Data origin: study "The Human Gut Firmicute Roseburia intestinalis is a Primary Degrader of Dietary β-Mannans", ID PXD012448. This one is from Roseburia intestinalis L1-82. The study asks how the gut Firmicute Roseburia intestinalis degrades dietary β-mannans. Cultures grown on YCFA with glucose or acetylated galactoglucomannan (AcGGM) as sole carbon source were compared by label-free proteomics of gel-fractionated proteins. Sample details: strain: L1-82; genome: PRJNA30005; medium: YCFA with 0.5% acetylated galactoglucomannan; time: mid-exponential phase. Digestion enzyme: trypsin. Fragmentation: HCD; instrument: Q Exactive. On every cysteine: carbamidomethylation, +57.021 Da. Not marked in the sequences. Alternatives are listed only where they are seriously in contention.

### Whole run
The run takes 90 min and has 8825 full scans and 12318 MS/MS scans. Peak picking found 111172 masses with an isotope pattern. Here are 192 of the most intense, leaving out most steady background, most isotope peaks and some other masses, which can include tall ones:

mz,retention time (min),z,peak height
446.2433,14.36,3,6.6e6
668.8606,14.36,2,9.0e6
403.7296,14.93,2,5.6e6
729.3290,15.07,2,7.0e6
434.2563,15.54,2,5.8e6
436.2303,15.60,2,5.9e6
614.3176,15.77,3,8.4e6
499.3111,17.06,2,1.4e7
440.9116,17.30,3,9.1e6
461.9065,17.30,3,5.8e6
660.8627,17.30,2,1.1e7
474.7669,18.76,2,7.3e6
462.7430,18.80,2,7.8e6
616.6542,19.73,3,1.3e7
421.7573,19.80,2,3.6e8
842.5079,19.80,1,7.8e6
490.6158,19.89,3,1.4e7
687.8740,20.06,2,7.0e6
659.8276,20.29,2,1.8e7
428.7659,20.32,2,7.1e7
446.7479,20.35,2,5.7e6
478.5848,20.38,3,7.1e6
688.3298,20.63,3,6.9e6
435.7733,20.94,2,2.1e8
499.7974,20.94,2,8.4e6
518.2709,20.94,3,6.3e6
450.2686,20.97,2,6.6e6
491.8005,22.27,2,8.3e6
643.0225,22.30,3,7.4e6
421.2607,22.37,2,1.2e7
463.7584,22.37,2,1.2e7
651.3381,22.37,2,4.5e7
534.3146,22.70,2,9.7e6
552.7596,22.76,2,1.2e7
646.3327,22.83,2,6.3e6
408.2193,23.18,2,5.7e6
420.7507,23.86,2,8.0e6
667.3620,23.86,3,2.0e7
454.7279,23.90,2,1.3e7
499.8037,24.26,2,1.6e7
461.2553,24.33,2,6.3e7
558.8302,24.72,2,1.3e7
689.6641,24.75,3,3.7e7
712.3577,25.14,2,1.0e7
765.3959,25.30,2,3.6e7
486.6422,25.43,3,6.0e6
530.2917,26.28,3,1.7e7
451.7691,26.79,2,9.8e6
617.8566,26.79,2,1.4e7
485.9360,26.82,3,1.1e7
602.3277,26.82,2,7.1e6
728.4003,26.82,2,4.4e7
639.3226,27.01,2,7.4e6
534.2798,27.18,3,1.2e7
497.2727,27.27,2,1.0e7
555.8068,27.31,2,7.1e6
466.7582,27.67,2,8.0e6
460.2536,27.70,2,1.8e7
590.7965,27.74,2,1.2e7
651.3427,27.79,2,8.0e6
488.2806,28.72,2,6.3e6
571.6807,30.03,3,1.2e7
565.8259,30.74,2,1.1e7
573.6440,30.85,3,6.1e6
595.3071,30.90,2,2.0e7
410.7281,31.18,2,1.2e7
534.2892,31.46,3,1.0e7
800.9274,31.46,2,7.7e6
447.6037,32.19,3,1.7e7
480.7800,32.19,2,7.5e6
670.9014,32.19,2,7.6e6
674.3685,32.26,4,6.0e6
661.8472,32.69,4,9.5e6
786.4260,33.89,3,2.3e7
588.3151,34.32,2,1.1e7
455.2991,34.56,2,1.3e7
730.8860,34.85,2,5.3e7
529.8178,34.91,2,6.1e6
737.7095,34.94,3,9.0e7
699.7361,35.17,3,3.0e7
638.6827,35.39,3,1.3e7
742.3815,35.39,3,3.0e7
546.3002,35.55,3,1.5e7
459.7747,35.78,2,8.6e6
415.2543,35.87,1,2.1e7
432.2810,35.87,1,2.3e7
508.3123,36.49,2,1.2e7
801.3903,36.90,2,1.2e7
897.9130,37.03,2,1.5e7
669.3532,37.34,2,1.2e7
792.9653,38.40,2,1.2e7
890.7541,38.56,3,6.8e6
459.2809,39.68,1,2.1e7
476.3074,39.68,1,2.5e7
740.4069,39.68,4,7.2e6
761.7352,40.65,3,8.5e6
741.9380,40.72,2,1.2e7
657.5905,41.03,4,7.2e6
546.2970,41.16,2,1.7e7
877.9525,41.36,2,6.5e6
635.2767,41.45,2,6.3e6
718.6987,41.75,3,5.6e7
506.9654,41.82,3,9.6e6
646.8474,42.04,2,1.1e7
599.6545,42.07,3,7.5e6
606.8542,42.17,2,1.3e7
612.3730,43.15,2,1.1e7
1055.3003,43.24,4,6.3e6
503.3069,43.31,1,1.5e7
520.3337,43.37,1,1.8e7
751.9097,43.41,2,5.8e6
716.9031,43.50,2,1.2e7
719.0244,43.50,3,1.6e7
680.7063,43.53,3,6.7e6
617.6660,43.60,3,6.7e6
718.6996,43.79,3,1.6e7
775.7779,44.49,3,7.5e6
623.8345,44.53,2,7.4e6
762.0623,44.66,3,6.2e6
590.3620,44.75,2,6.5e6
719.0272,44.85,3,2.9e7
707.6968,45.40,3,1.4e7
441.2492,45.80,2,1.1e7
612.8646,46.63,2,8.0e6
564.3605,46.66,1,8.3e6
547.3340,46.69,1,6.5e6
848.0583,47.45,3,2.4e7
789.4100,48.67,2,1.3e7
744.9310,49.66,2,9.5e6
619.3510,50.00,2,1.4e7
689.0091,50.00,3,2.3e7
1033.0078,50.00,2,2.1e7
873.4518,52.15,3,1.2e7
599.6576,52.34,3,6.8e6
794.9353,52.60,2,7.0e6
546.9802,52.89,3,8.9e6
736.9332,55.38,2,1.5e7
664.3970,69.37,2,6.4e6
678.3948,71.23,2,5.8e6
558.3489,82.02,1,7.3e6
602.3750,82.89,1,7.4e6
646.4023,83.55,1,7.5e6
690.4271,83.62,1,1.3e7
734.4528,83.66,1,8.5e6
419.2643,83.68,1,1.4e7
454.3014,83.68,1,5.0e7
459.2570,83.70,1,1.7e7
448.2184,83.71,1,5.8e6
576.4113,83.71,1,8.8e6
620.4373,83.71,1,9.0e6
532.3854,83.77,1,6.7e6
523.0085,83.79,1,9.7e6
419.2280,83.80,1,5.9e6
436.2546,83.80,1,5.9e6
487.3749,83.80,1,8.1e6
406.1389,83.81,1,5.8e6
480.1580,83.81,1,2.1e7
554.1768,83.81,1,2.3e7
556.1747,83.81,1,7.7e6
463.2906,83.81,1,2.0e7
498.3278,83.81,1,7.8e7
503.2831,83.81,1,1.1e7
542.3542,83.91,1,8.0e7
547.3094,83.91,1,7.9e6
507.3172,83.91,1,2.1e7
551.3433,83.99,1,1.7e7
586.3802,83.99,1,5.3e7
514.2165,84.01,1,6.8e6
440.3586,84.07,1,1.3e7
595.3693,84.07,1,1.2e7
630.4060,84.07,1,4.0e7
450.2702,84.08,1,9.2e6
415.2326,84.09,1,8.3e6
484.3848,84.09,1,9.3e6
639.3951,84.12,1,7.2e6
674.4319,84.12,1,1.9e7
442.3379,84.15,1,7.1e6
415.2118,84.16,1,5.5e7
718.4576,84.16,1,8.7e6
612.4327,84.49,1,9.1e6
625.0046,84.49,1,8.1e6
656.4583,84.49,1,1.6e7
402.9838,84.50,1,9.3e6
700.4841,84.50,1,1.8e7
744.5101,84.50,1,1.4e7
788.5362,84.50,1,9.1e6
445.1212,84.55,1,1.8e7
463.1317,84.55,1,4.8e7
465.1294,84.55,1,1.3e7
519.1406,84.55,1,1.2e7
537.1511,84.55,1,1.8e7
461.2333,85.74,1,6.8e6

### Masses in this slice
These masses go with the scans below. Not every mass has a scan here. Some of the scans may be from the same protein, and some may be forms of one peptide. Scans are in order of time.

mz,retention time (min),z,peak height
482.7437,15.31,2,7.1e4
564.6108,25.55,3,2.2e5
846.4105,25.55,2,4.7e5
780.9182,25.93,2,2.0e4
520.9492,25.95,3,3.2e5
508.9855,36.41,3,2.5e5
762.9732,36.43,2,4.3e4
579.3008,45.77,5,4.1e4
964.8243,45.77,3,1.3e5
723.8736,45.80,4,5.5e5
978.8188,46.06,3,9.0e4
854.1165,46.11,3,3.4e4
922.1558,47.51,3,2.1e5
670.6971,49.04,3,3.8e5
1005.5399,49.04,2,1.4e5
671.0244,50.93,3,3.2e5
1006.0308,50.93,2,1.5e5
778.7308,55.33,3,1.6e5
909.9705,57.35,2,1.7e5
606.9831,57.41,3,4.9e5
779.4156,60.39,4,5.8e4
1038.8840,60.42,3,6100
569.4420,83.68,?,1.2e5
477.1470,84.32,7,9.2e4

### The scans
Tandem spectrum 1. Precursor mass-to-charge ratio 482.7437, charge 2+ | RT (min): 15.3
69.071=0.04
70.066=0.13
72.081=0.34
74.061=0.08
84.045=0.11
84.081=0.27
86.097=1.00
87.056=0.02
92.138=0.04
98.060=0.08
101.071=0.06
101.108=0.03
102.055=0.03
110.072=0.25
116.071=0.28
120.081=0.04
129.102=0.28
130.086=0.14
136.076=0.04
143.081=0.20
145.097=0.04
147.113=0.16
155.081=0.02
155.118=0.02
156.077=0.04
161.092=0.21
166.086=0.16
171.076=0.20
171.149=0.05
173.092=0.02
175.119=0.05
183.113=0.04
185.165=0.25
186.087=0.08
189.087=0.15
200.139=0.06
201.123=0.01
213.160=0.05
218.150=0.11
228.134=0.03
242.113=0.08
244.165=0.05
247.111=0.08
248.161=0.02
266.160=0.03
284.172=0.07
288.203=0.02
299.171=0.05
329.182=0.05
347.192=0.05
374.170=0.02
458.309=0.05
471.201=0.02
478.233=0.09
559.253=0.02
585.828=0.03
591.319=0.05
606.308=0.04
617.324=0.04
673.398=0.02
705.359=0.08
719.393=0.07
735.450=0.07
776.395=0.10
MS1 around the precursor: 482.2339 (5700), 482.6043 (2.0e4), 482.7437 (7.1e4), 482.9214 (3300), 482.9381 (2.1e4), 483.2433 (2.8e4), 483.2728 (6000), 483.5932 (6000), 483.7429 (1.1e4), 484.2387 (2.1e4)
Candidate: STANIMEAK
ID confidence: secure, 99%
From: Caffeyl-CoA reductase-Etf complex subunit CarE (etfA, C7G573)
Explained peaks:
86.097 imm(L/I)
129.102 y_1-H2O
84.081 imm(K-NH3)
161.092 a_2
171.076 b_2-H2O
147.113 y_1
189.087 b_2
130.086 y_1-NH3
218.150 y_2
84.045 imm(E-H2O)
776.395 y_7
478.233 y_4
242.113 b_3-H2O
74.061 imm(T)
705.359 y_6
200.139 y_2-H2O
347.192 y_3
299.171 internal ANI
591.319 y_5
329.182 y_3-H2O
102.055 imm(E)
101.108 imm(K)
87.056 imm(N)
374.170 b_4
201.123 y_2-NH3

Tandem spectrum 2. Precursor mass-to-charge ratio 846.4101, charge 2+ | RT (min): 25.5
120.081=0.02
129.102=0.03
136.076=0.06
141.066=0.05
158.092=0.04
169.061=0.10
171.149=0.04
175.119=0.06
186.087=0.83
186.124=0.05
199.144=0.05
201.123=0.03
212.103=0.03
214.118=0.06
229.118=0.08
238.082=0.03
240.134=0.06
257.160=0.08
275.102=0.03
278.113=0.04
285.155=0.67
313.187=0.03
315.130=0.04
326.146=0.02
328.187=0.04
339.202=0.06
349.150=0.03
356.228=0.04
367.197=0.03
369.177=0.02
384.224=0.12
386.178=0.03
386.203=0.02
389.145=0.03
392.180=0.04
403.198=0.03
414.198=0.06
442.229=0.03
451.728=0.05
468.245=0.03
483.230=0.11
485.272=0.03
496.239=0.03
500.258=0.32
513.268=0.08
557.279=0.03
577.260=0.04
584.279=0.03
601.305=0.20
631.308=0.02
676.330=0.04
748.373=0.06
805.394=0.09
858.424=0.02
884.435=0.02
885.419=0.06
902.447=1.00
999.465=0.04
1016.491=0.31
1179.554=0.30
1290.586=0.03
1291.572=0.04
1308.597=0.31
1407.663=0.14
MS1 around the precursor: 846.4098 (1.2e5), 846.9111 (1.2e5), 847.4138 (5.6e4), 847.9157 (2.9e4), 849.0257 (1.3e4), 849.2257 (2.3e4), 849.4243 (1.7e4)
Candidate: ANVVEYNPGFTPNNR
ID confidence: secure, 99%
From: Caffeyl-CoA reductase-Etf complex subunit CarE (etfA, C7G573)
Explained peaks:
902.447 y_8
186.087 b_2
285.155 b_3
500.258 y_4
1308.597 y_11
1016.491 y_9
1179.554 y_10
601.305 y_5
1407.663 y_12
384.224 b_4
483.230 y_4-NH3
169.061 b_2-NH3
805.394 y_7
513.268 b_5
229.118 internal VE
257.160 a_3
136.076 imm(Y)
885.419 y_8-NH3
748.373 y_6
214.118 internal NV
175.119 y_1
199.144 internal VV
451.728 y_8^2+
186.124 internal NV-CO
356.228 a_4
328.187 internal VVE
171.149 internal VV-CO
278.113 internal YN
158.092 a_2
1291.572 y_11-NH3
999.465 y_9-NH3
392.180 internal VEY
676.330 b_6
403.198 internal PGFT
367.197 b_4-NH3
496.239 b_5-NH3
201.123 internal VE-CO
212.103 internal NP
313.187 internal NVV
1290.586 y_11-H2O
386.178 y_3-NH3
442.229 internal NVVE
584.279 y_5-NH3
485.272 a_5
120.081 imm(F)
326.146 internal PNN
884.435 y_8-H2O

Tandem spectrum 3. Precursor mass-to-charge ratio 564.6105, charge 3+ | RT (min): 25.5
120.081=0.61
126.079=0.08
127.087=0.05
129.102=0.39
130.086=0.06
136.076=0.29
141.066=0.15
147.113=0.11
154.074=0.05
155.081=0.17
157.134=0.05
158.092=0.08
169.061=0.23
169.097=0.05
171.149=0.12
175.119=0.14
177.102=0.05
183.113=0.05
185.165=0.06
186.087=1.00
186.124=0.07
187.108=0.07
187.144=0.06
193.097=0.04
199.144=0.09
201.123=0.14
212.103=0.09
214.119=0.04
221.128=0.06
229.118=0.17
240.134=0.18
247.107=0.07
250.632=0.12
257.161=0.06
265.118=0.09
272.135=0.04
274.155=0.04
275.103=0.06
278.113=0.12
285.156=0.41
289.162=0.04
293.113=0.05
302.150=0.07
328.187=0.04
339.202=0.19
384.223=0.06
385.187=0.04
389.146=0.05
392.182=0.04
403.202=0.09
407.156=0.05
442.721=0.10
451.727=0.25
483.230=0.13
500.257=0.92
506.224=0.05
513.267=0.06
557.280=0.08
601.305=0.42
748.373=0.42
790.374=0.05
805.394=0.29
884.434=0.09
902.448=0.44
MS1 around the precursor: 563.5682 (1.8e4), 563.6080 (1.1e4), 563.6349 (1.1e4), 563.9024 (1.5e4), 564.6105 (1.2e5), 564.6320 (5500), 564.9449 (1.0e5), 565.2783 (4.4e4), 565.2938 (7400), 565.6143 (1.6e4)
The same neutral mass as scan 2, at another charge and at about the same time. Shared peaks include that scan's b_5, y_1, y_4, y_5, y_6, y_7, y_8 and y_8^2+.
Candidate: ANVVEYNPGFTPNNR
ID confidence: secure, 99%
From: Caffeyl-CoA reductase-Etf complex subunit CarE (etfA, C7G573)
Explained peaks:
186.087 b_2
500.257 y_4
120.081 imm(F)
902.448 y_8
601.305 y_5
748.373 y_6
285.156 b_3
805.394 y_7
136.076 imm(Y)
451.727 y_8^2+
169.061 b_2-NH3
155.081 internal PG
229.118 internal VE
201.123 internal VE-CO
175.119 y_1
483.230 y_4-NH3
171.149 internal VV-CO
278.113 internal YN
250.632 y_4^2+
442.721 y_8-H2O^2+
403.202 y_3
199.144 internal VV
265.118 internal EY-CO
212.103 internal NP
884.434 y_8-H2O
158.092 a_2
186.124 internal NV-CO
302.150 internal PGF
257.161 a_3
275.103 internal EY-H2O
513.267 b_5
384.223 b_4
790.374 b_7
389.146 internal EYN-H2O
127.087 internal PG-CO
293.113 internal EY
407.156 internal EYN
506.224 internal VEYN
214.119 internal NV
392.182 internal VEY
328.187 internal VVE
289.162 y_2
272.135 y_2-NH3

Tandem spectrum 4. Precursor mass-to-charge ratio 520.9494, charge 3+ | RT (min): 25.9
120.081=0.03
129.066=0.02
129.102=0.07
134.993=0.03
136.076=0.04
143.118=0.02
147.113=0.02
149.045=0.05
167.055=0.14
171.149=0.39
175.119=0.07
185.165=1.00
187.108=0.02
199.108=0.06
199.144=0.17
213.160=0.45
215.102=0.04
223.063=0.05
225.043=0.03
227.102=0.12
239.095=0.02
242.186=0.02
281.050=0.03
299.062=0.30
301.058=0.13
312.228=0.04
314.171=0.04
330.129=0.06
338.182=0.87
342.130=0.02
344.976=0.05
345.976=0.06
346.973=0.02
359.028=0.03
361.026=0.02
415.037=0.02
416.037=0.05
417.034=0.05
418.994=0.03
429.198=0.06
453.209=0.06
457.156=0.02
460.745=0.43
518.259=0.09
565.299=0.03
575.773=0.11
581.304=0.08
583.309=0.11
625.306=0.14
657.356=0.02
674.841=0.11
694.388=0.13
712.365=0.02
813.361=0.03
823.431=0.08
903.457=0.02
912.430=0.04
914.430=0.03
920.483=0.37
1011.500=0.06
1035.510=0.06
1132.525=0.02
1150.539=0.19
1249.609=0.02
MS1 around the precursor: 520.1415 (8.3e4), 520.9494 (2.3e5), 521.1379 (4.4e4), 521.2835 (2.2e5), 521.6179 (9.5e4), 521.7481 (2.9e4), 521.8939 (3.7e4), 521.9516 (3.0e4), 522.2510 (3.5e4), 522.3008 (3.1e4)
Candidate: VIVVDDPELKDYR
ID confidence: secure, 99%
From: Caffeyl-CoA reductase-Etf complex subunit CarE (etfA, C7G573)
Explained peaks:
185.165 a_2
338.182 y_2
213.160 b_2
460.745 y_7^2+
171.149 internal VV-CO
920.483 y_7
1150.539 y_9
199.144 internal VV
625.306 y_10^2+
694.388 y_5
227.102 internal PE
583.309 internal PELKD
674.841 y_11^2+
575.773 y_9^2+
518.259 y_8^2+
581.304 y_4
823.431 y_6
175.119 y_1
453.209 y_3
199.108 internal PE-CO
429.198 internal VVDD
1035.510 y_8
330.129 internal VDD
314.171 internal VVD
136.076 imm(Y)
312.228 b_3
215.102 internal VD
1249.609 y_10
342.130 internal DPE
903.457 y_7-NH3
187.108 internal VD-CO
457.156 internal DDPE
1132.525 y_9-H2O
242.186 internal LK

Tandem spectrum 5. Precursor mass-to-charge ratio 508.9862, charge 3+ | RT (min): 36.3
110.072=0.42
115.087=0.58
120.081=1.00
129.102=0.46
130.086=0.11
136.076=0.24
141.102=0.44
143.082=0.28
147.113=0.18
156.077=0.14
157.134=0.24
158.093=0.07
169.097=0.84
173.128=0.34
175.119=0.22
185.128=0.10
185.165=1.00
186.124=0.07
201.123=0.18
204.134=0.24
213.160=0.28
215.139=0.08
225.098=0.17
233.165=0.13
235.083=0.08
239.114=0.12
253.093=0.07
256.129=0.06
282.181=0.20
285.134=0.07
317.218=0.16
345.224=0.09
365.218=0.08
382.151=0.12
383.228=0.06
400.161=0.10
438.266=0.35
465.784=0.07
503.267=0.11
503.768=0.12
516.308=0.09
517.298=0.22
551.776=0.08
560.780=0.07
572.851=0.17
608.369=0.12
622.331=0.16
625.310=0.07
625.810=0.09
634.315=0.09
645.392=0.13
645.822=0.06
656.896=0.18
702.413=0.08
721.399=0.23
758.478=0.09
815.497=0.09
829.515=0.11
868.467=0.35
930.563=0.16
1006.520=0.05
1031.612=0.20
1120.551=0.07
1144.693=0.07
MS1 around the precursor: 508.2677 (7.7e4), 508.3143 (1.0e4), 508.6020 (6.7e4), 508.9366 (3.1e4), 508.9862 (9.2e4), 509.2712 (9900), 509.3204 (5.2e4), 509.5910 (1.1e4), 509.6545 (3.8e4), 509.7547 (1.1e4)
Candidate: IVPALTTALKAELGK
ID confidence: secure, 99%
From: Caffeyl-CoA reductase-Etf complex subunit CarE (etfA, C7G573)
Explained peaks:
185.165 a_2
129.102 y_1-H2O
438.266 y_13^3+
213.160 b_2
204.134 y_2
517.298 y_5
282.181 internal PAL
1031.612 y_10
147.113 y_1
656.896 y_13^2+
572.851 y_11^2+
930.563 y_9
317.218 y_3
645.392 y_6
608.369 y_12^2+
130.086 y_1-NH3
829.515 y_8
516.308 y_10^2+
758.478 y_7
465.784 y_9^2+
1144.693 y_11
186.124 y_2-H2O
383.228 internal PALT

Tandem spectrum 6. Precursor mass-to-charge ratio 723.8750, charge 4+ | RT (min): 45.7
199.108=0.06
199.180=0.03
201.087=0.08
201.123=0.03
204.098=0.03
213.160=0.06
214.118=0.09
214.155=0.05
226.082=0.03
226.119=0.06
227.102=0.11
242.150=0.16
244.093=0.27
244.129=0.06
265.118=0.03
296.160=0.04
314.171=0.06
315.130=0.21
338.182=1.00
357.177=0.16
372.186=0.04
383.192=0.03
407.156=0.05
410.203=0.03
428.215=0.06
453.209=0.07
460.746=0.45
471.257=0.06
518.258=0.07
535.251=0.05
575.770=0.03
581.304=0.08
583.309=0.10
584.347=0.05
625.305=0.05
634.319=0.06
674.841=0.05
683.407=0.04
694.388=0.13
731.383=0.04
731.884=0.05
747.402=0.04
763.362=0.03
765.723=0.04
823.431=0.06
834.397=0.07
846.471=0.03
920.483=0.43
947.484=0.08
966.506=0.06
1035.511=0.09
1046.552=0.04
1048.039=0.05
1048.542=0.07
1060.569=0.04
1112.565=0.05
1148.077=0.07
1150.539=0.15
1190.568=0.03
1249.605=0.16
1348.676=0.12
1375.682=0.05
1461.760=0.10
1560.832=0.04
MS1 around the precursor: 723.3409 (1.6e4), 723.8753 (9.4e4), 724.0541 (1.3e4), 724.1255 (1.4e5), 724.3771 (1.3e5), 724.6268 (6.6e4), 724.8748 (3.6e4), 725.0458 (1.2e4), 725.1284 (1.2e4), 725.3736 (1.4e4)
Relative to scan 4, the neutral mass is about 1331.64 Da heavier. The peaks in common include scan 4's y_7^2+, y_8, y_8^2+, y_9, y_9^2+, y_10, y_10^2+ and y_11^2+.
Candidate: GLADQLAEYGADKVIVVDDPELKDYR
ID confidence: secure, 99%
From: Caffeyl-CoA reductase-Etf complex subunit CarE (etfA, C7G573)
Explained peaks:
338.182 y_2
460.746 y_7^2+
920.483 y_7
244.093 internal DQ
315.130 internal ADQ
242.150 b_3
357.177 b_4
1249.605 y_10
1150.539 y_9
694.388 y_5
1348.676 y_11
227.102 internal PE
583.309 internal PELKD
1461.760 y_12
1035.511 y_8
581.304 y_4
201.087 internal AE
1048.542 y_18^2+ 13C
453.209 y_3
518.258 y_8^2+
1148.077 y_20^2+
823.431 y_6
244.129 internal DK
428.215 internal LADQ
314.171 internal LAE
213.160 internal VI
966.506 y_17^2+
199.108 internal PE-CO
731.884 y_12^2+ 13C
1048.039 y_18^2+
214.155 a_3
407.156 internal YGAD
1112.565 y_19^2+
674.841 y_11^2+
625.305 y_10^2+
731.383 y_12^2+
296.160 internal LAE-H2O
372.186 internal GADK
1560.832 y_13
765.723 y_20^3+
575.770 y_9^2+

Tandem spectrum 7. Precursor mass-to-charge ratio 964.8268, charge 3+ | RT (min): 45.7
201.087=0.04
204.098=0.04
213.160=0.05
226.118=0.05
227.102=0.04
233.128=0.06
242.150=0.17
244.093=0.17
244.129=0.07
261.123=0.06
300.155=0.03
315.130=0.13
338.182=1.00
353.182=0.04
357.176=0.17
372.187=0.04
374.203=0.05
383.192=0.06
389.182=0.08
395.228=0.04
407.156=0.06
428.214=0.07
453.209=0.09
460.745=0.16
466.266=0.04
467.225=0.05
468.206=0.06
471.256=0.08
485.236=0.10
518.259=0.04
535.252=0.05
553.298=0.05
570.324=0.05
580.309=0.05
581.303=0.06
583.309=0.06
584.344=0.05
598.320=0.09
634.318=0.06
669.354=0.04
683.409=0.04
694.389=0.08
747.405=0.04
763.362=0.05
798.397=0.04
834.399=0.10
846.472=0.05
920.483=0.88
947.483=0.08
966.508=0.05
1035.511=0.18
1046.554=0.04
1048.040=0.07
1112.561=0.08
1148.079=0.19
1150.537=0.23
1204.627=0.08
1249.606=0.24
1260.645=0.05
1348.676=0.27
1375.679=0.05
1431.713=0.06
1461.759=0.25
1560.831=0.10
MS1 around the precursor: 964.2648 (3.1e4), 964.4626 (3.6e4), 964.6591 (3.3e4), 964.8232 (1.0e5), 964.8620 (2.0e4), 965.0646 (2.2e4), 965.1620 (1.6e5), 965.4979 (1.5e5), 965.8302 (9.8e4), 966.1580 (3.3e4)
The same neutral mass as scan 6, at another charge and at about the same time. Shared peaks include scan 6's y_10, y_11, y_12, y_13, y_17^2+, y_18^2+, y_19^2+ and y_20^2+.
Candidate: GLADQLAEYGADKVIVVDDPELKDYR
ID confidence: secure, 99%
From: Caffeyl-CoA reductase-Etf complex subunit CarE (etfA, C7G573)
Explained peaks:
338.182 y_2
920.483 y_7
1348.676 y_11
1461.759 y_12
1249.606 y_10
1150.537 y_9
1148.079 y_20^2+
1035.511 y_8
244.093 internal DQ
357.176 b_4
242.150 b_3
460.745 y_7^2+
315.130 internal ADQ
485.236 b_5
1560.831 y_13
453.209 y_3
598.320 b_6
694.389 y_5
1204.627 y_21^2+
1112.561 y_19^2+
244.129 internal DK
428.214 internal LADQ
1048.040 y_18^2+
1431.713 b_14
583.309 internal PELKD
581.303 y_4
468.206 b_5-NH3
407.156 internal YGAD
966.508 y_17^2+
580.309 b_6-H2O
213.160 internal VI
467.225 b_5-H2O
570.324 a_6
372.187 internal GADK
227.102 internal PE
669.354 b_7
201.087 internal AE
518.259 y_8^2+
798.397 b_8
300.155 internal LAD

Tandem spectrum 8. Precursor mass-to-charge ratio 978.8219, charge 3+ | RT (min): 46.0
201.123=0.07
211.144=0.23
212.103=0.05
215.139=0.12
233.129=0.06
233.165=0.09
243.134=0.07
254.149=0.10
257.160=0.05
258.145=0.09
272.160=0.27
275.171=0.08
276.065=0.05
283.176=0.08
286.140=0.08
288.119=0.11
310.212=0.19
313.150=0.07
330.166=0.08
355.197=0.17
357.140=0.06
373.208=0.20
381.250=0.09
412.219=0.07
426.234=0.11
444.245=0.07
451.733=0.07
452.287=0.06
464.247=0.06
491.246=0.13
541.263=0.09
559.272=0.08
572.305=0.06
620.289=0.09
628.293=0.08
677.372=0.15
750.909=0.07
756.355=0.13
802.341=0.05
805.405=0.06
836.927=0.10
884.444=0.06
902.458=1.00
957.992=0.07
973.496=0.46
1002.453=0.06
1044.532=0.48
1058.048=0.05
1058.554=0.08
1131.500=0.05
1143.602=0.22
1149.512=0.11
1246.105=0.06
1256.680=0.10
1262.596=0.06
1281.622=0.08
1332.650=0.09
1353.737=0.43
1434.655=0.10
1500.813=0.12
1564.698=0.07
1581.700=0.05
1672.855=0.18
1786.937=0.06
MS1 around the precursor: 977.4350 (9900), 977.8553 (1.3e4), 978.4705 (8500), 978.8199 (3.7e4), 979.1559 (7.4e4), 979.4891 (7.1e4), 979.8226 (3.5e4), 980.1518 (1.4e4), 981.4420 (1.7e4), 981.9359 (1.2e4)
Candidate: TGLTADCTSLEIGDFPLVAAPGKESEQK
ID confidence: secure, 99%
From: Caffeyl-CoA reductase-Etf complex subunit CarE (etfA, C7G573)
Explained peaks:
902.458 y_8
1044.532 y_10
973.496 y_9
1353.737 y_13
272.160 b_3
211.144 internal PL
1143.602 y_11
373.208 b_4
310.212 internal PLV
1672.855 y_16
355.197 b_4-H2O
677.372 y_13^2+
491.246 y_4
1500.813 y_14
215.139 internal LT
288.119 internal TAD
1149.512 b_11
426.234 b_5-H2O
1256.680 y_12
254.149 b_3-H2O
836.927 y_16^2+
381.250 internal PLVA
541.263 b_6-H2O
258.145 y_2-NH3
620.289 y_5
1281.622 y_24^2+
283.176 internal PGK
275.171 y_2
1058.554 y_20^2+ 13C
559.272 b_6
628.293 internal PGKESE
330.166 internal SLE
286.140 internal IGD
444.245 b_5
451.733 y_8^2+
243.134 internal LE
201.123 internal SL
957.992 y_18^2+
750.909 y_14^2+
412.219 internal PGKE
805.405 y_7
452.287 internal PLVAA
1246.105 y_23^2+
884.444 y_8-H2O
1002.453 b_10-H2O
1262.596 b_12
572.305 y_11^2+
257.160 y_2-H2O
1131.500 b_11-H2O
1058.048 y_20^2+
802.341 b_8-H2O
276.065 internal DC
1581.700 b_15

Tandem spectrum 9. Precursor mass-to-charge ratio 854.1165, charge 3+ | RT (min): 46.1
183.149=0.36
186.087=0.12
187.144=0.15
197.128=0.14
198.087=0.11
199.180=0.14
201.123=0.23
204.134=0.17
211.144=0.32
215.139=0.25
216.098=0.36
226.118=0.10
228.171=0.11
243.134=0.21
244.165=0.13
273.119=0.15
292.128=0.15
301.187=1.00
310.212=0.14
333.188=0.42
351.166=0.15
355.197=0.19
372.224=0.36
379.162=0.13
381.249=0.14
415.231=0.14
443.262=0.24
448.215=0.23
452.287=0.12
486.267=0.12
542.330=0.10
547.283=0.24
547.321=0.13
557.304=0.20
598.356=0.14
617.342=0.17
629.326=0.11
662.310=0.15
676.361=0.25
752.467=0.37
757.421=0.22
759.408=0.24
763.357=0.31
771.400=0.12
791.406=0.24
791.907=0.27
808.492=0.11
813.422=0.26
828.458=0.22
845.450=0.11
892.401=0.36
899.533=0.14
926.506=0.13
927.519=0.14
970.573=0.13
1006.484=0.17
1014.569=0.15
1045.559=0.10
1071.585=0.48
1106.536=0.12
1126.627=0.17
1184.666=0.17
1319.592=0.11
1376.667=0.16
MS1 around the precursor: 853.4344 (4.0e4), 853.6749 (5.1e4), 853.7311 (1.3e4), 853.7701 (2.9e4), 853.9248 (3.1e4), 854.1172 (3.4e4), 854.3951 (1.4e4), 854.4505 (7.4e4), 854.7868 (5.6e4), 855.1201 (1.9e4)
Candidate: VKTGLTADCTSLEIGDFPLVAAPGK
ID confidence: secure, 99%
From: Caffeyl-CoA reductase-Etf complex subunit CarE (etfA, C7G573)
Explained peaks:
301.187 y_3
1071.585 y_11
752.467 y_8
372.224 y_4
211.144 b_2-NH3
443.262 y_5
757.421 y_15^2+
355.197 y_4-NH3
204.134 y_2
1184.666 y_12
1376.667 b_13
1014.569 y_10
381.249 internal PLVA
899.533 y_9
310.212 internal PLV
452.287 internal PLVAA
228.171 b_2
226.118 internal APG
542.330 y_6

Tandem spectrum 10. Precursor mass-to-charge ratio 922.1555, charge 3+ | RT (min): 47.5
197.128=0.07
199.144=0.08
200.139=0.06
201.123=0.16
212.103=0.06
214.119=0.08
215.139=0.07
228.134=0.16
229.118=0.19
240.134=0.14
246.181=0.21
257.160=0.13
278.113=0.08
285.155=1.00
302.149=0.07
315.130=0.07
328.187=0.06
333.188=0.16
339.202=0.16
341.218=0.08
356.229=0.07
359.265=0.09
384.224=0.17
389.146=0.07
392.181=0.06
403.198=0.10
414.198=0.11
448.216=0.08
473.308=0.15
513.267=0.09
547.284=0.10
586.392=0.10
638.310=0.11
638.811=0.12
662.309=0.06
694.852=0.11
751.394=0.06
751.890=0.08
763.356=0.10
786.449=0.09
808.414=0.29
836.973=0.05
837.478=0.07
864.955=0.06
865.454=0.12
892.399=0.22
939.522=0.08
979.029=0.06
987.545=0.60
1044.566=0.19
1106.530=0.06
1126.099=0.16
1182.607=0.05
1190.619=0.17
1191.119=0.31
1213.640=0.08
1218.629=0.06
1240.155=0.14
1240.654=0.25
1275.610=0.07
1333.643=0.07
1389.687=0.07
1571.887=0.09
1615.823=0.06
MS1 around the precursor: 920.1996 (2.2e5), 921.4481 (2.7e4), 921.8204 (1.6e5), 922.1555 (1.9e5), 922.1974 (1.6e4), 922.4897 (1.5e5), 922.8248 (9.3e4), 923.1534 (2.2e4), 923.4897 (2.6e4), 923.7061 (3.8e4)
Candidate: ANVVEYNPGFTPNNRYVEILNIVK isolated at M+1
ID confidence: probable, 90%
From: Caffeyl-CoA reductase-Etf complex subunit CarE (etfA, C7G573)
Explained peaks:
285.155 b_3
987.545 y_17^2+
1191.119 y_20^2+ 13C
1240.654 y_21^2+ 13C
246.181 y_2
229.118 internal VE
1044.566 y_18^2+
1190.619 y_20^2+
384.224 b_4
228.134 internal LN
1126.099 y_19^2+
201.123 internal VE-CO
473.308 y_4
1240.155 y_21^2+
257.160 a_3
586.392 y_5
403.198 internal PGFT
786.449 y_13^2+
1571.887 y_13
359.265 y_3
513.267 b_5
214.119 internal NV
199.144 internal VV
341.218 internal ILN
278.113 internal YN
302.149 internal PGF
356.229 a_4
837.478 y_14^2+ 13C
328.187 internal VVE
979.029 y_17-NH3^2+
212.103 internal NP
200.139 internal LN-CO
392.181 internal VEY
836.973 y_14^2+

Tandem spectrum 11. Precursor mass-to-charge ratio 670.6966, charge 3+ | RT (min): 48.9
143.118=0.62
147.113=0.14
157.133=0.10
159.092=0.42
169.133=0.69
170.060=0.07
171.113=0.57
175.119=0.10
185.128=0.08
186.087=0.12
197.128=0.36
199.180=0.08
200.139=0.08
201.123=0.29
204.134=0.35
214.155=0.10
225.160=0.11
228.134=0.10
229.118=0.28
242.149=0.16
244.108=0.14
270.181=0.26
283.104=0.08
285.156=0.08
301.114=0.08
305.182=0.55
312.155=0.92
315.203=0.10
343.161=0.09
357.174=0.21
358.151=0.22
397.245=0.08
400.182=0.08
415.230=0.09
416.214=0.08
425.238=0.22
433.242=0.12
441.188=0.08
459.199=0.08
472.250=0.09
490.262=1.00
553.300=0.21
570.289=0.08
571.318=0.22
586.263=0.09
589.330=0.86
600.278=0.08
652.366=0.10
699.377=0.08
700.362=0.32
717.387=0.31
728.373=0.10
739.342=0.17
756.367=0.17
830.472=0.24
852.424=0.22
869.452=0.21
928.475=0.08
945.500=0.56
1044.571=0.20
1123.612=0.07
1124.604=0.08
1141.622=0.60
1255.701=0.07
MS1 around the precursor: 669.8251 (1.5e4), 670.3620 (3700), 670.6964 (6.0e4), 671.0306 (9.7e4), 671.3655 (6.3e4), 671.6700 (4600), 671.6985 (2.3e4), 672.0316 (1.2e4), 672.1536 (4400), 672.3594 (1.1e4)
Candidate: AVVENGWLPVDLQVGQTGK
ID confidence: secure, 99%
From: Caffeyl-CoA reductase-Etf complex subunit CarE (etfA, C7G573)
Explained peaks:
490.262 y_5
312.155 internal PVD
589.330 y_6
169.133 internal PV-CO
143.118 a_2
1141.622 y_11
171.113 b_2
945.500 y_9
305.182 y_3
159.092 imm(W)
197.128 internal PV
204.134 y_2
700.362 y_7-NH3
717.387 y_7
201.123 internal VE-CO
229.118 internal VE
270.181 b_3
830.472 y_8
358.151 internal NGW
852.424 b_8-NH3
571.318 y_11^2+
425.238 internal LPVD
869.452 b_8
553.300 internal PVDLQ
357.174 internal DLQ
1044.571 y_10
756.367 b_7
739.342 b_7-NH3
242.149 internal LQ
147.113 y_1
244.108 internal GW
433.242 y_4
186.087 internal GQ
728.373 a_7
652.366 internal PVDLQV
228.134 internal QV
214.155 internal LQ-CO
343.161 internal VEN
472.250 y_5-H2O
415.230 y_4-H2O
285.156 internal QVG
1124.604 y_11-NH3
301.114 internal ENG
928.475 y_9-NH3
570.289 b_6
200.139 internal QV-CO
416.214 y_4-NH3
699.377 y_7-H2O
283.104 internal ENG-H2O
400.182 internal VENG
1123.612 y_11-H2O

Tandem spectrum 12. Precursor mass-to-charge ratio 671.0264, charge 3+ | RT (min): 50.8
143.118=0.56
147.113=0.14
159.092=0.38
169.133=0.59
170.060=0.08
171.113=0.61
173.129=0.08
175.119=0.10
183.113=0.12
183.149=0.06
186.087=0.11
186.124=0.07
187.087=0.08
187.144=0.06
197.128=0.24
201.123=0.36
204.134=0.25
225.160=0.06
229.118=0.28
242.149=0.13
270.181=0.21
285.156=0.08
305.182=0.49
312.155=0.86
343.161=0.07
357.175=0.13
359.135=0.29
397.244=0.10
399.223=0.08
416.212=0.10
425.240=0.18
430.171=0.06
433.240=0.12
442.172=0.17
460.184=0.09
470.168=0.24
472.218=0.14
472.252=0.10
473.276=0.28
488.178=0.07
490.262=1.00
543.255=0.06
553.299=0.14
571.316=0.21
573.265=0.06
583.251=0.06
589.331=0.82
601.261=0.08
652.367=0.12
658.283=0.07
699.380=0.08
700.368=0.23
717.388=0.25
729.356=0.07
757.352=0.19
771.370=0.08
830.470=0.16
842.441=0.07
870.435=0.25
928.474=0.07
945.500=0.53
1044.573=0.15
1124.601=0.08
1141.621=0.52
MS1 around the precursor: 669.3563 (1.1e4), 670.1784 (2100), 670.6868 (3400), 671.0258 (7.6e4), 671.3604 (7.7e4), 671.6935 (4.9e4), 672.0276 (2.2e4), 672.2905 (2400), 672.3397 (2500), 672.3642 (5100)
Against scan 11, the neutral mass is about 0.99 Da heavier. Recurring here: scan 11's y_5, y_6, y_7, y_8, y_9, y_10, y_11 and y_11^2+. Moved by the same mass: scan 11's b_7 to 757.352, b_8 to 870.435.
Candidate: AVVEN[+0.9840]GWLPVDLQVGQTGK
ID confidence: probable, 95%
From: Caffeyl-CoA reductase-Etf complex subunit CarE (etfA, C7G573)
Explained peaks:
490.262 y_5
312.155 internal PVD
589.331 y_6
171.113 b_2
169.133 internal PV-CO
143.118 a_2
945.500 y_9
1141.621 y_11
305.182 y_3
159.092 imm(W)
201.123 internal VE-CO
359.135 internal N[+0.9840]GW
229.118 internal VE
717.388 y_7
204.134 y_2
870.435 b_8
197.128 internal PV
700.368 y_7-NH3
571.316 y_11^2+
270.181 b_3
757.352 b_7
425.240 internal LPVD
830.470 y_8
1044.573 y_10
472.218 internal N[+0.9840]GWL
553.299 internal PVDLQ
147.113 y_1
242.149 internal LQ
357.175 internal DLQ
433.240 y_4
652.367 internal PVDLQV
186.087 internal GQ
416.212 y_4-NH3
472.252 y_5-H2O
285.156 internal QVG
699.380 y_7-H2O
399.223 b_4
1124.601 y_11-NH3
488.178 internal EN[+0.9840]GW
729.356 a_7
842.441 a_8
186.124 y_2-H2O
928.474 y_9-NH3

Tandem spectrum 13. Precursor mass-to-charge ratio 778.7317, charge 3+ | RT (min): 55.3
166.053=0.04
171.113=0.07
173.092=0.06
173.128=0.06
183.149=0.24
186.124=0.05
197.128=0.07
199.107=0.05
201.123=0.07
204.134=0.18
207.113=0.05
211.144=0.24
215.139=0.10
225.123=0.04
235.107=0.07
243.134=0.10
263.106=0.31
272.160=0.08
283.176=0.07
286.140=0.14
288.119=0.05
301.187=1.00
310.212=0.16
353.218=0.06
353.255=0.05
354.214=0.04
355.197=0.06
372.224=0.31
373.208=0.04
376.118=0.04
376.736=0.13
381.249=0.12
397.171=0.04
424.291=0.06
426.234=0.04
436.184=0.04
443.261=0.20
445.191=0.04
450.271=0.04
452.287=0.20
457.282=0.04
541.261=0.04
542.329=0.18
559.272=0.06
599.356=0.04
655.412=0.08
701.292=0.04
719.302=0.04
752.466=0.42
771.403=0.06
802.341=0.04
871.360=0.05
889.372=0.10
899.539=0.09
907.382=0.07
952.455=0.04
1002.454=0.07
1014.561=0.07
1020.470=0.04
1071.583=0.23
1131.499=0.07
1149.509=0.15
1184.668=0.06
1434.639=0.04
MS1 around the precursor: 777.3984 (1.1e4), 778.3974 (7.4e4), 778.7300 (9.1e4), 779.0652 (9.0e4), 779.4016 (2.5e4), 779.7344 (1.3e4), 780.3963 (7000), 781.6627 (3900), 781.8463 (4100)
Candidate: TGLTADCTSLEIGDFPLVAAPGK isolated at M+1
ID confidence: secure, 98%
From: Caffeyl-CoA reductase-Etf complex subunit CarE (etfA, C7G573)
Explained peaks:
301.187 y_3
752.466 y_8
372.224 y_4
183.149 internal PL-CO
211.144 internal PL
1071.583 y_11
443.261 y_5
452.287 internal PLVAA
542.329 y_6
204.134 y_2
310.212 internal PLV
1149.509 b_11
286.140 internal IGD
376.736 y_8^2+
381.249 internal PLVA
215.139 internal LT
243.134 internal LE
889.372 b_9-H2O
899.539 y_9
655.412 y_7
272.160 b_3
283.176 y_3-H2O
197.128 internal LT-H2O
1014.561 y_10
201.123 internal SL
171.113 internal GL
907.382 b_9
1002.454 b_10-H2O
1131.499 b_11-H2O
173.128 internal SL-CO
559.272 b_6
1184.668 y_12
173.092 internal TA
355.197 b_4-H2O
186.124 y_2-H2O
288.119 internal TAD
373.208 b_4
802.341 b_8-H2O
1434.639 b_14
426.234 b_5-H2O
701.292 b_7-H2O
450.271 y_9^2+
1020.470 b_10
354.214 y_4-H2O
225.123 internal LE-H2O
457.282 internal FPLV
541.261 b_6-H2O
719.302 b_7

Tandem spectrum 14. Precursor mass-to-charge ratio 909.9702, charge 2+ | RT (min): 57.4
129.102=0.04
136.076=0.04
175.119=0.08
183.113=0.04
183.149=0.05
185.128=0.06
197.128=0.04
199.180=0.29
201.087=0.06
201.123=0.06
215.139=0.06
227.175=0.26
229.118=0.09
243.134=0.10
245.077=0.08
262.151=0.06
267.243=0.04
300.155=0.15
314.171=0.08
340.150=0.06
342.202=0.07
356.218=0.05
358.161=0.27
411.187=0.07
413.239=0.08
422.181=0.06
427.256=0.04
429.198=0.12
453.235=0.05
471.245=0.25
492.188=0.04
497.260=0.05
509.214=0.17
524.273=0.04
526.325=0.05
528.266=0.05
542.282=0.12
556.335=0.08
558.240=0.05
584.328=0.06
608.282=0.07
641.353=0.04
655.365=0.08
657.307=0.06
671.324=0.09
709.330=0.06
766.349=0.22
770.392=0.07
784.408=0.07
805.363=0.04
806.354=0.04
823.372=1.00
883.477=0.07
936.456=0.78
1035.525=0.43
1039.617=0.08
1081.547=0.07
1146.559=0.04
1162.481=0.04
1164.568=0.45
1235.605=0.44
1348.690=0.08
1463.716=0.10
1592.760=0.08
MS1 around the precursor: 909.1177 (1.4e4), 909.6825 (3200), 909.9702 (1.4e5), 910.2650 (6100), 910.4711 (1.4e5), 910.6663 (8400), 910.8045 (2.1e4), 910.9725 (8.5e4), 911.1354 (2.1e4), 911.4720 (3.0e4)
Candidate: LLEDLAEVLGGTVSCSR
ID confidence: secure, 99%
From: Caffeyl-CoA reductase-Etf complex subunit CarE (etfA, C7G573)
Explained peaks:
823.372 y_8
936.456 y_9
1164.568 y_11
1235.605 y_12
1035.525 y_10
199.180 a_2
358.161 internal LED
227.175 b_2
471.245 b_4
766.349 y_7
509.214 y_4
300.155 internal DLA
429.198 internal EDLA
243.134 internal LE
1463.716 y_14
229.118 internal DL
175.119 y_1
413.239 internal LAEV
655.365 b_6
1592.760 y_15
245.077 internal ED
556.335 a_5
314.171 internal LAE
1348.690 y_13
608.282 y_5
342.202 internal EVL
784.408 b_7
883.477 b_8
340.150 internal LED-H2O
262.151 y_2
709.330 y_6
584.328 b_5
201.123 internal TV
185.128 internal LA
422.181 y_3
215.139 internal LE-CO
201.087 internal AE
453.235 b_4-H2O
356.218 b_3
183.113 internal TV-H2O
1146.559 y_11-H2O
492.188 y_4-NH3
805.363 y_8-H2O

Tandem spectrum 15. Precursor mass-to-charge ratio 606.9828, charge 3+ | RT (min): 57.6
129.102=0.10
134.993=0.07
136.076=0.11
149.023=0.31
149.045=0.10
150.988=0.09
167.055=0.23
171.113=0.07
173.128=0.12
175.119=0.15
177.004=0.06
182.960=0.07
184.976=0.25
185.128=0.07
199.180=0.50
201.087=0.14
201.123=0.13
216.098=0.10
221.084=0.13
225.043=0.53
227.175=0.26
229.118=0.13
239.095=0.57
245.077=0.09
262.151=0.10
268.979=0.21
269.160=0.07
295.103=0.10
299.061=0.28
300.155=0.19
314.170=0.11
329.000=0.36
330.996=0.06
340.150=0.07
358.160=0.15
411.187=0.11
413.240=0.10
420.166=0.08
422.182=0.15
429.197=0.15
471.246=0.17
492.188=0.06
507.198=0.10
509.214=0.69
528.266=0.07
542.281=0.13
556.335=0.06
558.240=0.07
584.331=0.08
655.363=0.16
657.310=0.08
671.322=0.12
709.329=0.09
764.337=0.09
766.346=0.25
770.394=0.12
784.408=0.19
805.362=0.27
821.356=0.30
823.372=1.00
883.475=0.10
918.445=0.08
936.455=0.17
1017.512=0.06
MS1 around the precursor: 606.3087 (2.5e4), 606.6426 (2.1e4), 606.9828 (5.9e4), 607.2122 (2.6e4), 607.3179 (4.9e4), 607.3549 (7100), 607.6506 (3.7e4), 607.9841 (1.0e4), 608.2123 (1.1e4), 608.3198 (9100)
The same neutral mass as scan 14, in a different charge state and at about the same time. Shared peaks include scan 14's y_1, y_2, y_3, y_4, y_6, y_7, y_8 and y_9.
Candidate: LLEDLAEVLGGTVSCSR
ID confidence: secure, 99%
From: Caffeyl-CoA reductase-Etf complex subunit CarE (etfA, C7G573)
Explained peaks:
823.372 y_8
509.214 y_4
199.180 a_2
805.362 y_8-H2O
227.175 b_2
766.346 y_7
784.408 b_7
300.155 internal DLA
471.246 b_4
936.455 y_9
655.363 b_6
358.160 internal LED
175.119 y_1
422.182 y_3
429.197 internal EDLA
201.087 internal AE
201.123 internal TV
229.118 internal DL
173.128 internal TV-CO
314.170 internal LAE
262.151 y_2
883.475 b_8
216.098 internal GGT
413.240 internal LAEV
245.077 internal ED
709.329 y_6
918.445 y_9-H2O
584.331 b_5
171.113 internal LG
185.128 internal LA
340.150 internal LED-H2O
1017.512 y_10-H2O
556.335 a_5
492.188 y_4-NH3

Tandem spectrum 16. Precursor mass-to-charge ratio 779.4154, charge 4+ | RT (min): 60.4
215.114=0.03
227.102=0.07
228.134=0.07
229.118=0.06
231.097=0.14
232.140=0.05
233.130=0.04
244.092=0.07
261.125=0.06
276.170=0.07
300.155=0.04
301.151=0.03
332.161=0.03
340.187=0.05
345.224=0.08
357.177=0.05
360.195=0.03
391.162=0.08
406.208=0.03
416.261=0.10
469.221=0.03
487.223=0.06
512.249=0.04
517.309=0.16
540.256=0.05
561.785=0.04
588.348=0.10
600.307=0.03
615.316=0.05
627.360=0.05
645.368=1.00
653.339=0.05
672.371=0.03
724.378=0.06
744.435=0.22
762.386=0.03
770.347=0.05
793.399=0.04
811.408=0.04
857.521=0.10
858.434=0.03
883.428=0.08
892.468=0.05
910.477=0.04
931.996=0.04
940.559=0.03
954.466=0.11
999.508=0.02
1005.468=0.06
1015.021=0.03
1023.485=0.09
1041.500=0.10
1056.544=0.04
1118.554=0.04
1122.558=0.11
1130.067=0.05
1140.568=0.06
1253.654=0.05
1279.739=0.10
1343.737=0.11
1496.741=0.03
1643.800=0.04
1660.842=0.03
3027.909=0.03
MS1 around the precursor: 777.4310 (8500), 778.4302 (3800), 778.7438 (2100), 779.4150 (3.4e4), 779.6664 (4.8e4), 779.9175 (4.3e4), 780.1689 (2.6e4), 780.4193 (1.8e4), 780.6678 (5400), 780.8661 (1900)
Candidate: TEPYAHALASVINEFKPEIM[+15.9949]LVGATAIGR
ID confidence: secure, 99%
From: Caffeyl-CoA reductase-Etf complex subunit CarE (etfA, C7G573)
Explained peaks:
645.368 y_7
744.435 y_8
517.309 y_5
231.097 b_2
1122.558 b_11-H2O
1343.737 y_13
954.466 b_9
857.521 y_9
588.348 y_6
1279.739 y_13-CH4SO
416.261 y_4
1041.500 b_10
1023.485 b_10-H2O
883.428 b_8
391.162 internal NEF
345.224 y_3
228.134 internal IN
227.102 internal EP
244.092 internal NE
276.170 internal FK
1140.568 b_11
487.223 internal PEIM[+15.9949]
261.125 internal PY
232.140 y_2
340.187 internal PEI
627.360 y_7-H2O
770.347 b_7
1253.654 b_12
540.256 internal PYAHA
653.339 internal PYAHAL
357.177 internal INE
561.785 b_11-H2O^2+
1643.800 b_15
233.130 internal PY-CO
300.155 a_3
512.249 b_10-H2O^2+
301.151 internal GATA
940.559 y_10-CH4SO
672.371 y_13^2+
332.161 internal PYA
600.307 internal PEIM[+15.9949]L
360.195 internal M[+15.9949]LV
215.114 y_2-NH3
469.221 internal PYAH
1496.741 b_14
999.508 b_18^2+

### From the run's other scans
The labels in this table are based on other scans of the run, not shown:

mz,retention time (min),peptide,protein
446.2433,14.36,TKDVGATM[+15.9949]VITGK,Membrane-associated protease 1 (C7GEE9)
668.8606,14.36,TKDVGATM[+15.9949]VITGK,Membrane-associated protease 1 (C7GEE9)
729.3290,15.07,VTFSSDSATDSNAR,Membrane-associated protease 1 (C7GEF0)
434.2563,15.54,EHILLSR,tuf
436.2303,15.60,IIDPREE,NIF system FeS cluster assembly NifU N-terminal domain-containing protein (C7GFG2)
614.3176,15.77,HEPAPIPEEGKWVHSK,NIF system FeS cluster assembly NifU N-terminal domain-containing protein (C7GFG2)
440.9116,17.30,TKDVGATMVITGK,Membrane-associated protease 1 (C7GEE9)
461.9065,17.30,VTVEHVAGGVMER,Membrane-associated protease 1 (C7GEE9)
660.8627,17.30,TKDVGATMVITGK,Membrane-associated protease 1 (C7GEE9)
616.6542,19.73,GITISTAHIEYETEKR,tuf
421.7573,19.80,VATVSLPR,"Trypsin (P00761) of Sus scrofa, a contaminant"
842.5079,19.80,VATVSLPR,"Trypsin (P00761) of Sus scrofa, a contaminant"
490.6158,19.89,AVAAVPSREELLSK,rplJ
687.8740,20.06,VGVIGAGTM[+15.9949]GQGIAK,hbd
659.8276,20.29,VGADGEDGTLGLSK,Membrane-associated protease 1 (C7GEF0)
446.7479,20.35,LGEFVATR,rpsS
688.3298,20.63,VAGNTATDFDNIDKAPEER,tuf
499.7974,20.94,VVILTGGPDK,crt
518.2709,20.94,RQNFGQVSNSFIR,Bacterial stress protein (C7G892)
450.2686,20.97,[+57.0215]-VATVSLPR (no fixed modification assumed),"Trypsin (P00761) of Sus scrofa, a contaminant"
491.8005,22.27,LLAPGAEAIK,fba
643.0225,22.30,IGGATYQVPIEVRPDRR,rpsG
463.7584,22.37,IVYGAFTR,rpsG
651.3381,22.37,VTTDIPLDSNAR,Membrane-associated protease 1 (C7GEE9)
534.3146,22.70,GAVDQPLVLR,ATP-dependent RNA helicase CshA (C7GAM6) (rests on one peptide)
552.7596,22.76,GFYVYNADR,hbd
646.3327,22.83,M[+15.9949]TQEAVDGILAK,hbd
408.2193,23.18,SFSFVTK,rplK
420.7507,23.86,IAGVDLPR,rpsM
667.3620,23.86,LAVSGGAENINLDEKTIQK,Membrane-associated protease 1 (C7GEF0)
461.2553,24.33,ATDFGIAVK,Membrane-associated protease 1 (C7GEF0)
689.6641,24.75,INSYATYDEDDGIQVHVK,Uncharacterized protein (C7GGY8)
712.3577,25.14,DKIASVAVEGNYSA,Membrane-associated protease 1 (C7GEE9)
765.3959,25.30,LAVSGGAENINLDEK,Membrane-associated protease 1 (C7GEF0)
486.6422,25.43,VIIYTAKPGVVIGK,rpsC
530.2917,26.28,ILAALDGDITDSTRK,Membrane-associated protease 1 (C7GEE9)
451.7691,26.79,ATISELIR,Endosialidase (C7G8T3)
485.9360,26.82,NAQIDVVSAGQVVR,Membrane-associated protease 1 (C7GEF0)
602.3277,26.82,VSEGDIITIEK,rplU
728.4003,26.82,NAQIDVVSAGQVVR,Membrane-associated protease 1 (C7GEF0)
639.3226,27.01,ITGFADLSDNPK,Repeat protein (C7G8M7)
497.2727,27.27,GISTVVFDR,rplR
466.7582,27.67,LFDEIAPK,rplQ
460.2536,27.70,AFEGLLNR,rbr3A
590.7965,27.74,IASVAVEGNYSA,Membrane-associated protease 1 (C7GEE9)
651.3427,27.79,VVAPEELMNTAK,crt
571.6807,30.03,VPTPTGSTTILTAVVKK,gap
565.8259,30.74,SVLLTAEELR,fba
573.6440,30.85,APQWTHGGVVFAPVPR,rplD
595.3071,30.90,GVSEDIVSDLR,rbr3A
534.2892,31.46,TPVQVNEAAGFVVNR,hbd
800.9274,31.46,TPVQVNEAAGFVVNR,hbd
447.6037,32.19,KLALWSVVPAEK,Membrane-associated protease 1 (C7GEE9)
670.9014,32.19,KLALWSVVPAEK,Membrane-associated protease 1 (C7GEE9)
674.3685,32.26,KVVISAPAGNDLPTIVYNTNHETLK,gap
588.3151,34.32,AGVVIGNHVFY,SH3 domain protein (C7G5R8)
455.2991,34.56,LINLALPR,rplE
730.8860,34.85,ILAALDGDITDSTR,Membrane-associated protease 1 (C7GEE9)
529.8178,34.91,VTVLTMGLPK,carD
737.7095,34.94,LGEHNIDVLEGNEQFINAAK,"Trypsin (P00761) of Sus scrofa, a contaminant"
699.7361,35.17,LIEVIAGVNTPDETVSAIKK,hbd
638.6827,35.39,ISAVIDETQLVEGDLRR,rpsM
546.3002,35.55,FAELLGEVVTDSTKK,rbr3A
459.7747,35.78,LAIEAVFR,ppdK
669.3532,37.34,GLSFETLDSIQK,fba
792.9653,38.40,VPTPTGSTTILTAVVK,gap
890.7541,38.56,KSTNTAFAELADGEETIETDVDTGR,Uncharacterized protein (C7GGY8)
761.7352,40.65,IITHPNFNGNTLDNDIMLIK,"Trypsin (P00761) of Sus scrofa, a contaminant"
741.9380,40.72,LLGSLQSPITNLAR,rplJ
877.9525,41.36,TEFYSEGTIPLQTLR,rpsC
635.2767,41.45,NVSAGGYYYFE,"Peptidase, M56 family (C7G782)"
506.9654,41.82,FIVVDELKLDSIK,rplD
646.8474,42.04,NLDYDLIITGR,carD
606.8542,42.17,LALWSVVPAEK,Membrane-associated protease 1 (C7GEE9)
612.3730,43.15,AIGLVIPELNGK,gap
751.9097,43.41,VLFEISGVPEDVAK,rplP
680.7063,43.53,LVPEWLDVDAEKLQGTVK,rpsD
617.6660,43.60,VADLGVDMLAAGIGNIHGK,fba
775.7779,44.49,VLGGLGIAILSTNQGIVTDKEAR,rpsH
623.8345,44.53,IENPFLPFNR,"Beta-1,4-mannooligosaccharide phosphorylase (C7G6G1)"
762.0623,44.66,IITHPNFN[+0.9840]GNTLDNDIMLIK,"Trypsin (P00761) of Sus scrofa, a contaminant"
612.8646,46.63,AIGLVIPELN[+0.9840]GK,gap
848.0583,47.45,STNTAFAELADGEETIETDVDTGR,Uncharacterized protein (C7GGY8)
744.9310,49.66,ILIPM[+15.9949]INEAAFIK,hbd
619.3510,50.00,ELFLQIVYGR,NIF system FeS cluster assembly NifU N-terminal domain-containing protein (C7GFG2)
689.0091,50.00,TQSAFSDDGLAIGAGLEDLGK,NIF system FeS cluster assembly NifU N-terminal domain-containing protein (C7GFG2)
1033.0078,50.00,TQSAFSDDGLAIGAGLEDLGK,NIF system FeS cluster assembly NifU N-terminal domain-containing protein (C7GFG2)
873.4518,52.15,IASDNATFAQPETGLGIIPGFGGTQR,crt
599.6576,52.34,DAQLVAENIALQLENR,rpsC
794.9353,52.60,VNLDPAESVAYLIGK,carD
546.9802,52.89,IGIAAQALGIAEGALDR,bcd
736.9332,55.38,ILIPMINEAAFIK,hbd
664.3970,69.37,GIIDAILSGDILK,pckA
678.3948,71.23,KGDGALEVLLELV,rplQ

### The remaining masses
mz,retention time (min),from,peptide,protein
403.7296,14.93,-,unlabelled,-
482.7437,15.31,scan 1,STANIMEAK,etfA
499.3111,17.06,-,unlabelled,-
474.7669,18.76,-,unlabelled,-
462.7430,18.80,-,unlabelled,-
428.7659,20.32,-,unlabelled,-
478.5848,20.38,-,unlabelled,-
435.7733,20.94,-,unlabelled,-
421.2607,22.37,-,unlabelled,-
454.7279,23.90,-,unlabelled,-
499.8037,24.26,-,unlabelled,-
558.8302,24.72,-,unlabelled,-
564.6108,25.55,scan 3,ANVVEYNPGFTPNNR,etfA
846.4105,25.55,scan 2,ANVVEYNPGFTPNNR,etfA
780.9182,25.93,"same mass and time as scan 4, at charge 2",VIVVDDPELKDYR,etfA
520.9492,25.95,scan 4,VIVVDDPELKDYR,etfA
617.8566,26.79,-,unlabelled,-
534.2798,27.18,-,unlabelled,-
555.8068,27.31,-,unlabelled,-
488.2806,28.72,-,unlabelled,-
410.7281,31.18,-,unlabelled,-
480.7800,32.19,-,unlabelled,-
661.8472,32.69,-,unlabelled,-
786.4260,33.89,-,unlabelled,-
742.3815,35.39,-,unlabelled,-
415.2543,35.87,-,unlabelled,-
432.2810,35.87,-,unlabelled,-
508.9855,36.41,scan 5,IVPALTTALKAELGK,etfA
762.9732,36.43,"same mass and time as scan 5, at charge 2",IVPALTTALKAELGK,etfA
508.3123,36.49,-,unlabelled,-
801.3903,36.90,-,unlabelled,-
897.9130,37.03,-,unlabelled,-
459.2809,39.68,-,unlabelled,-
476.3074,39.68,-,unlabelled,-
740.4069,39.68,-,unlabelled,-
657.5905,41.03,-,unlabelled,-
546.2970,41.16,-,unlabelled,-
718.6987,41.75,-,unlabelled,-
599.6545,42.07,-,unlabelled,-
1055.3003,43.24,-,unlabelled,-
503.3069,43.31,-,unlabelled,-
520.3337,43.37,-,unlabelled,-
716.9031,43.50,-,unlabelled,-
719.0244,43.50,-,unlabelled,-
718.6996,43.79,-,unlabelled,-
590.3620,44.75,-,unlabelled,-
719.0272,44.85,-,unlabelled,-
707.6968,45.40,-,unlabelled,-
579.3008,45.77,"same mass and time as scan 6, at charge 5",GLADQLAEYGADKVIVVDDPELKDYR,etfA
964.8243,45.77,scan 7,GLADQLAEYGADKVIVVDDPELKDYR,etfA
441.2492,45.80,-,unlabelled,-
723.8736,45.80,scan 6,GLADQLAEYGADKVIVVDDPELKDYR,etfA
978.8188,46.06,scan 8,TGLTADCTSLEIGDFPLVAAPGKESEQK,etfA
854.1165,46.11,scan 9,VKTGLTADCTSLEIGDFPLVAAPGK,etfA
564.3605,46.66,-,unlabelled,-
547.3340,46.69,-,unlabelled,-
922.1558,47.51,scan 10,ANVVEYNPGFTPNNRYVEILNIVK isolated at M+1,etfA
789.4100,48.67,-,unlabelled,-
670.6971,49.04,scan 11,AVVENGWLPVDLQVGQTGK,etfA
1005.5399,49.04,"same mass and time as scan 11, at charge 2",AVVENGWLPVDLQVGQTGK,etfA
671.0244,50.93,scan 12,AVVEN[+0.9840]GWLPVDLQVGQTGK,etfA
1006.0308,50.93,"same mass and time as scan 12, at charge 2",AVVEN[+0.9840]GWLPVDLQVGQTGK,etfA
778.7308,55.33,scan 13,TGLTADCTSLEIGDFPLVAAPGK isolated at M+1,etfA
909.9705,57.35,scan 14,LLEDLAEVLGGTVSCSR,etfA
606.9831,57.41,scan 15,LLEDLAEVLGGTVSCSR,etfA
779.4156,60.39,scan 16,TEPYAHALASVINEFKPEIM[+15.9949]LVGATAIGR,etfA
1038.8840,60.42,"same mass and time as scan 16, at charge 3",TEPYAHALASVINEFKPEIM[+15.9949]LVGATAIGR,etfA
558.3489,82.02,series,"probably an ethoxylated polymer, in a series 44.026 Da apart in neutral mass",-
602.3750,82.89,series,"probably an ethoxylated polymer, in a series 44.026 Da apart in neutral mass",-
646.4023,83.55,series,"probably an ethoxylated polymer, in a series 44.026 Da apart in neutral mass",-
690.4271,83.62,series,"probably an ethoxylated polymer, in a series 44.026 Da apart in neutral mass",-
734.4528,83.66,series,"probably an ethoxylated polymer, in a series 44.026 Da apart in neutral mass",-
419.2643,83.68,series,"probably an ethoxylated polymer, in a series 44.026 Da apart in neutral mass",-
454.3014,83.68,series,"probably an ethoxylated polymer, in a series 44.026 Da apart in neutral mass",-
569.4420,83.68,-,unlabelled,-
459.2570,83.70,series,"probably an ethoxylated polymer, in a series 44.026 Da apart in neutral mass",-
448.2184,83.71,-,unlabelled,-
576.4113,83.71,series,"probably an ethoxylated polymer, in a series 44.026 Da apart in neutral mass",-
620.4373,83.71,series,"probably an ethoxylated polymer, in a series 44.026 Da apart in neutral mass",-
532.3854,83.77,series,"probably an ethoxylated polymer, in a series 44.026 Da apart in neutral mass",-
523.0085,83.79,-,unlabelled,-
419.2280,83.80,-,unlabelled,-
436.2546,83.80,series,"probably an ethoxylated polymer, in a series 44.026 Da apart in neutral mass",-
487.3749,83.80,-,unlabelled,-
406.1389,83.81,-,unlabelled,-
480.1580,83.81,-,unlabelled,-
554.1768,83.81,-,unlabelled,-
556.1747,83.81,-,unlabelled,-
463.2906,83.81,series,"probably an ethoxylated polymer, in a series 44.026 Da apart in neutral mass",-
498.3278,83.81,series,"probably an ethoxylated polymer, in a series 44.026 Da apart in neutral mass",-
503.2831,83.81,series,"probably an ethoxylated polymer, in a series 44.026 Da apart in neutral mass",-
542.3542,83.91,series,"probably an ethoxylated polymer, in a series 44.026 Da apart in neutral mass",-
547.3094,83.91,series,"probably an ethoxylated polymer, in a series 44.026 Da apart in neutral mass",-
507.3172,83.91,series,"probably an ethoxylated polymer, in a series 44.026 Da apart in neutral mass",-
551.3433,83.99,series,"probably an ethoxylated polymer, in a series 44.026 Da apart in neutral mass",-
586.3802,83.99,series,"probably an ethoxylated polymer, in a series 44.026 Da apart in neutral mass",-
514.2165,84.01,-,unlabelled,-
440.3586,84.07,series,"probably an ethoxylated polymer, in a series 44.026 Da apart in neutral mass",-
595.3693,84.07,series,"probably an ethoxylated polymer, in a series 44.026 Da apart in neutral mass",-
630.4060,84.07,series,"probably an ethoxylated polymer, in a series 44.026 Da apart in neutral mass",-
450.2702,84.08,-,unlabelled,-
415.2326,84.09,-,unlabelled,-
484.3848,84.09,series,"probably an ethoxylated polymer, in a series 44.026 Da apart in neutral mass",-
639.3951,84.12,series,"probably an ethoxylated polymer, in a series 44.026 Da apart in neutral mass",-
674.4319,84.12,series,"probably an ethoxylated polymer, in a series 44.026 Da apart in neutral mass",-
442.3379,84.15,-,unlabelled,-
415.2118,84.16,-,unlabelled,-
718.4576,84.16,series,"probably an ethoxylated polymer, in a series 44.026 Da apart in neutral mass",-
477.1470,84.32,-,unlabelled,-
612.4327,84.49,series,"probably an ethoxylated polymer, in a series 44.026 Da apart in neutral mass",-
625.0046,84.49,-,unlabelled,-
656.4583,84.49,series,"probably an ethoxylated polymer, in a series 44.026 Da apart in neutral mass",-
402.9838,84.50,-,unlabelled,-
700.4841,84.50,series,"probably an ethoxylated polymer, in a series 44.026 Da apart in neutral mass",-
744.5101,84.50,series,"probably an ethoxylated polymer, in a series 44.026 Da apart in neutral mass",-
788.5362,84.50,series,"probably an ethoxylated polymer, in a series 44.026 Da apart in neutral mass",-
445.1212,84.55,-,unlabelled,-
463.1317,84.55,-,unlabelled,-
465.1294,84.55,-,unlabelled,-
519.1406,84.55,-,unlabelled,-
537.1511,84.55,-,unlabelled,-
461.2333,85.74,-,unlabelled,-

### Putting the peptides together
- Scans 1, 2, 3, 4, 5, 6, 7, 8, 9, 10, 11, 12, 13, 14, 15 and 16: 12 peptides of Caffeyl-CoA reductase-Etf complex subunit CarE (etfA, C7G573). These scans cover residues 53-107, 117-146, 193-216, 220-228, 245-280 and 334-348 of its 348 residues.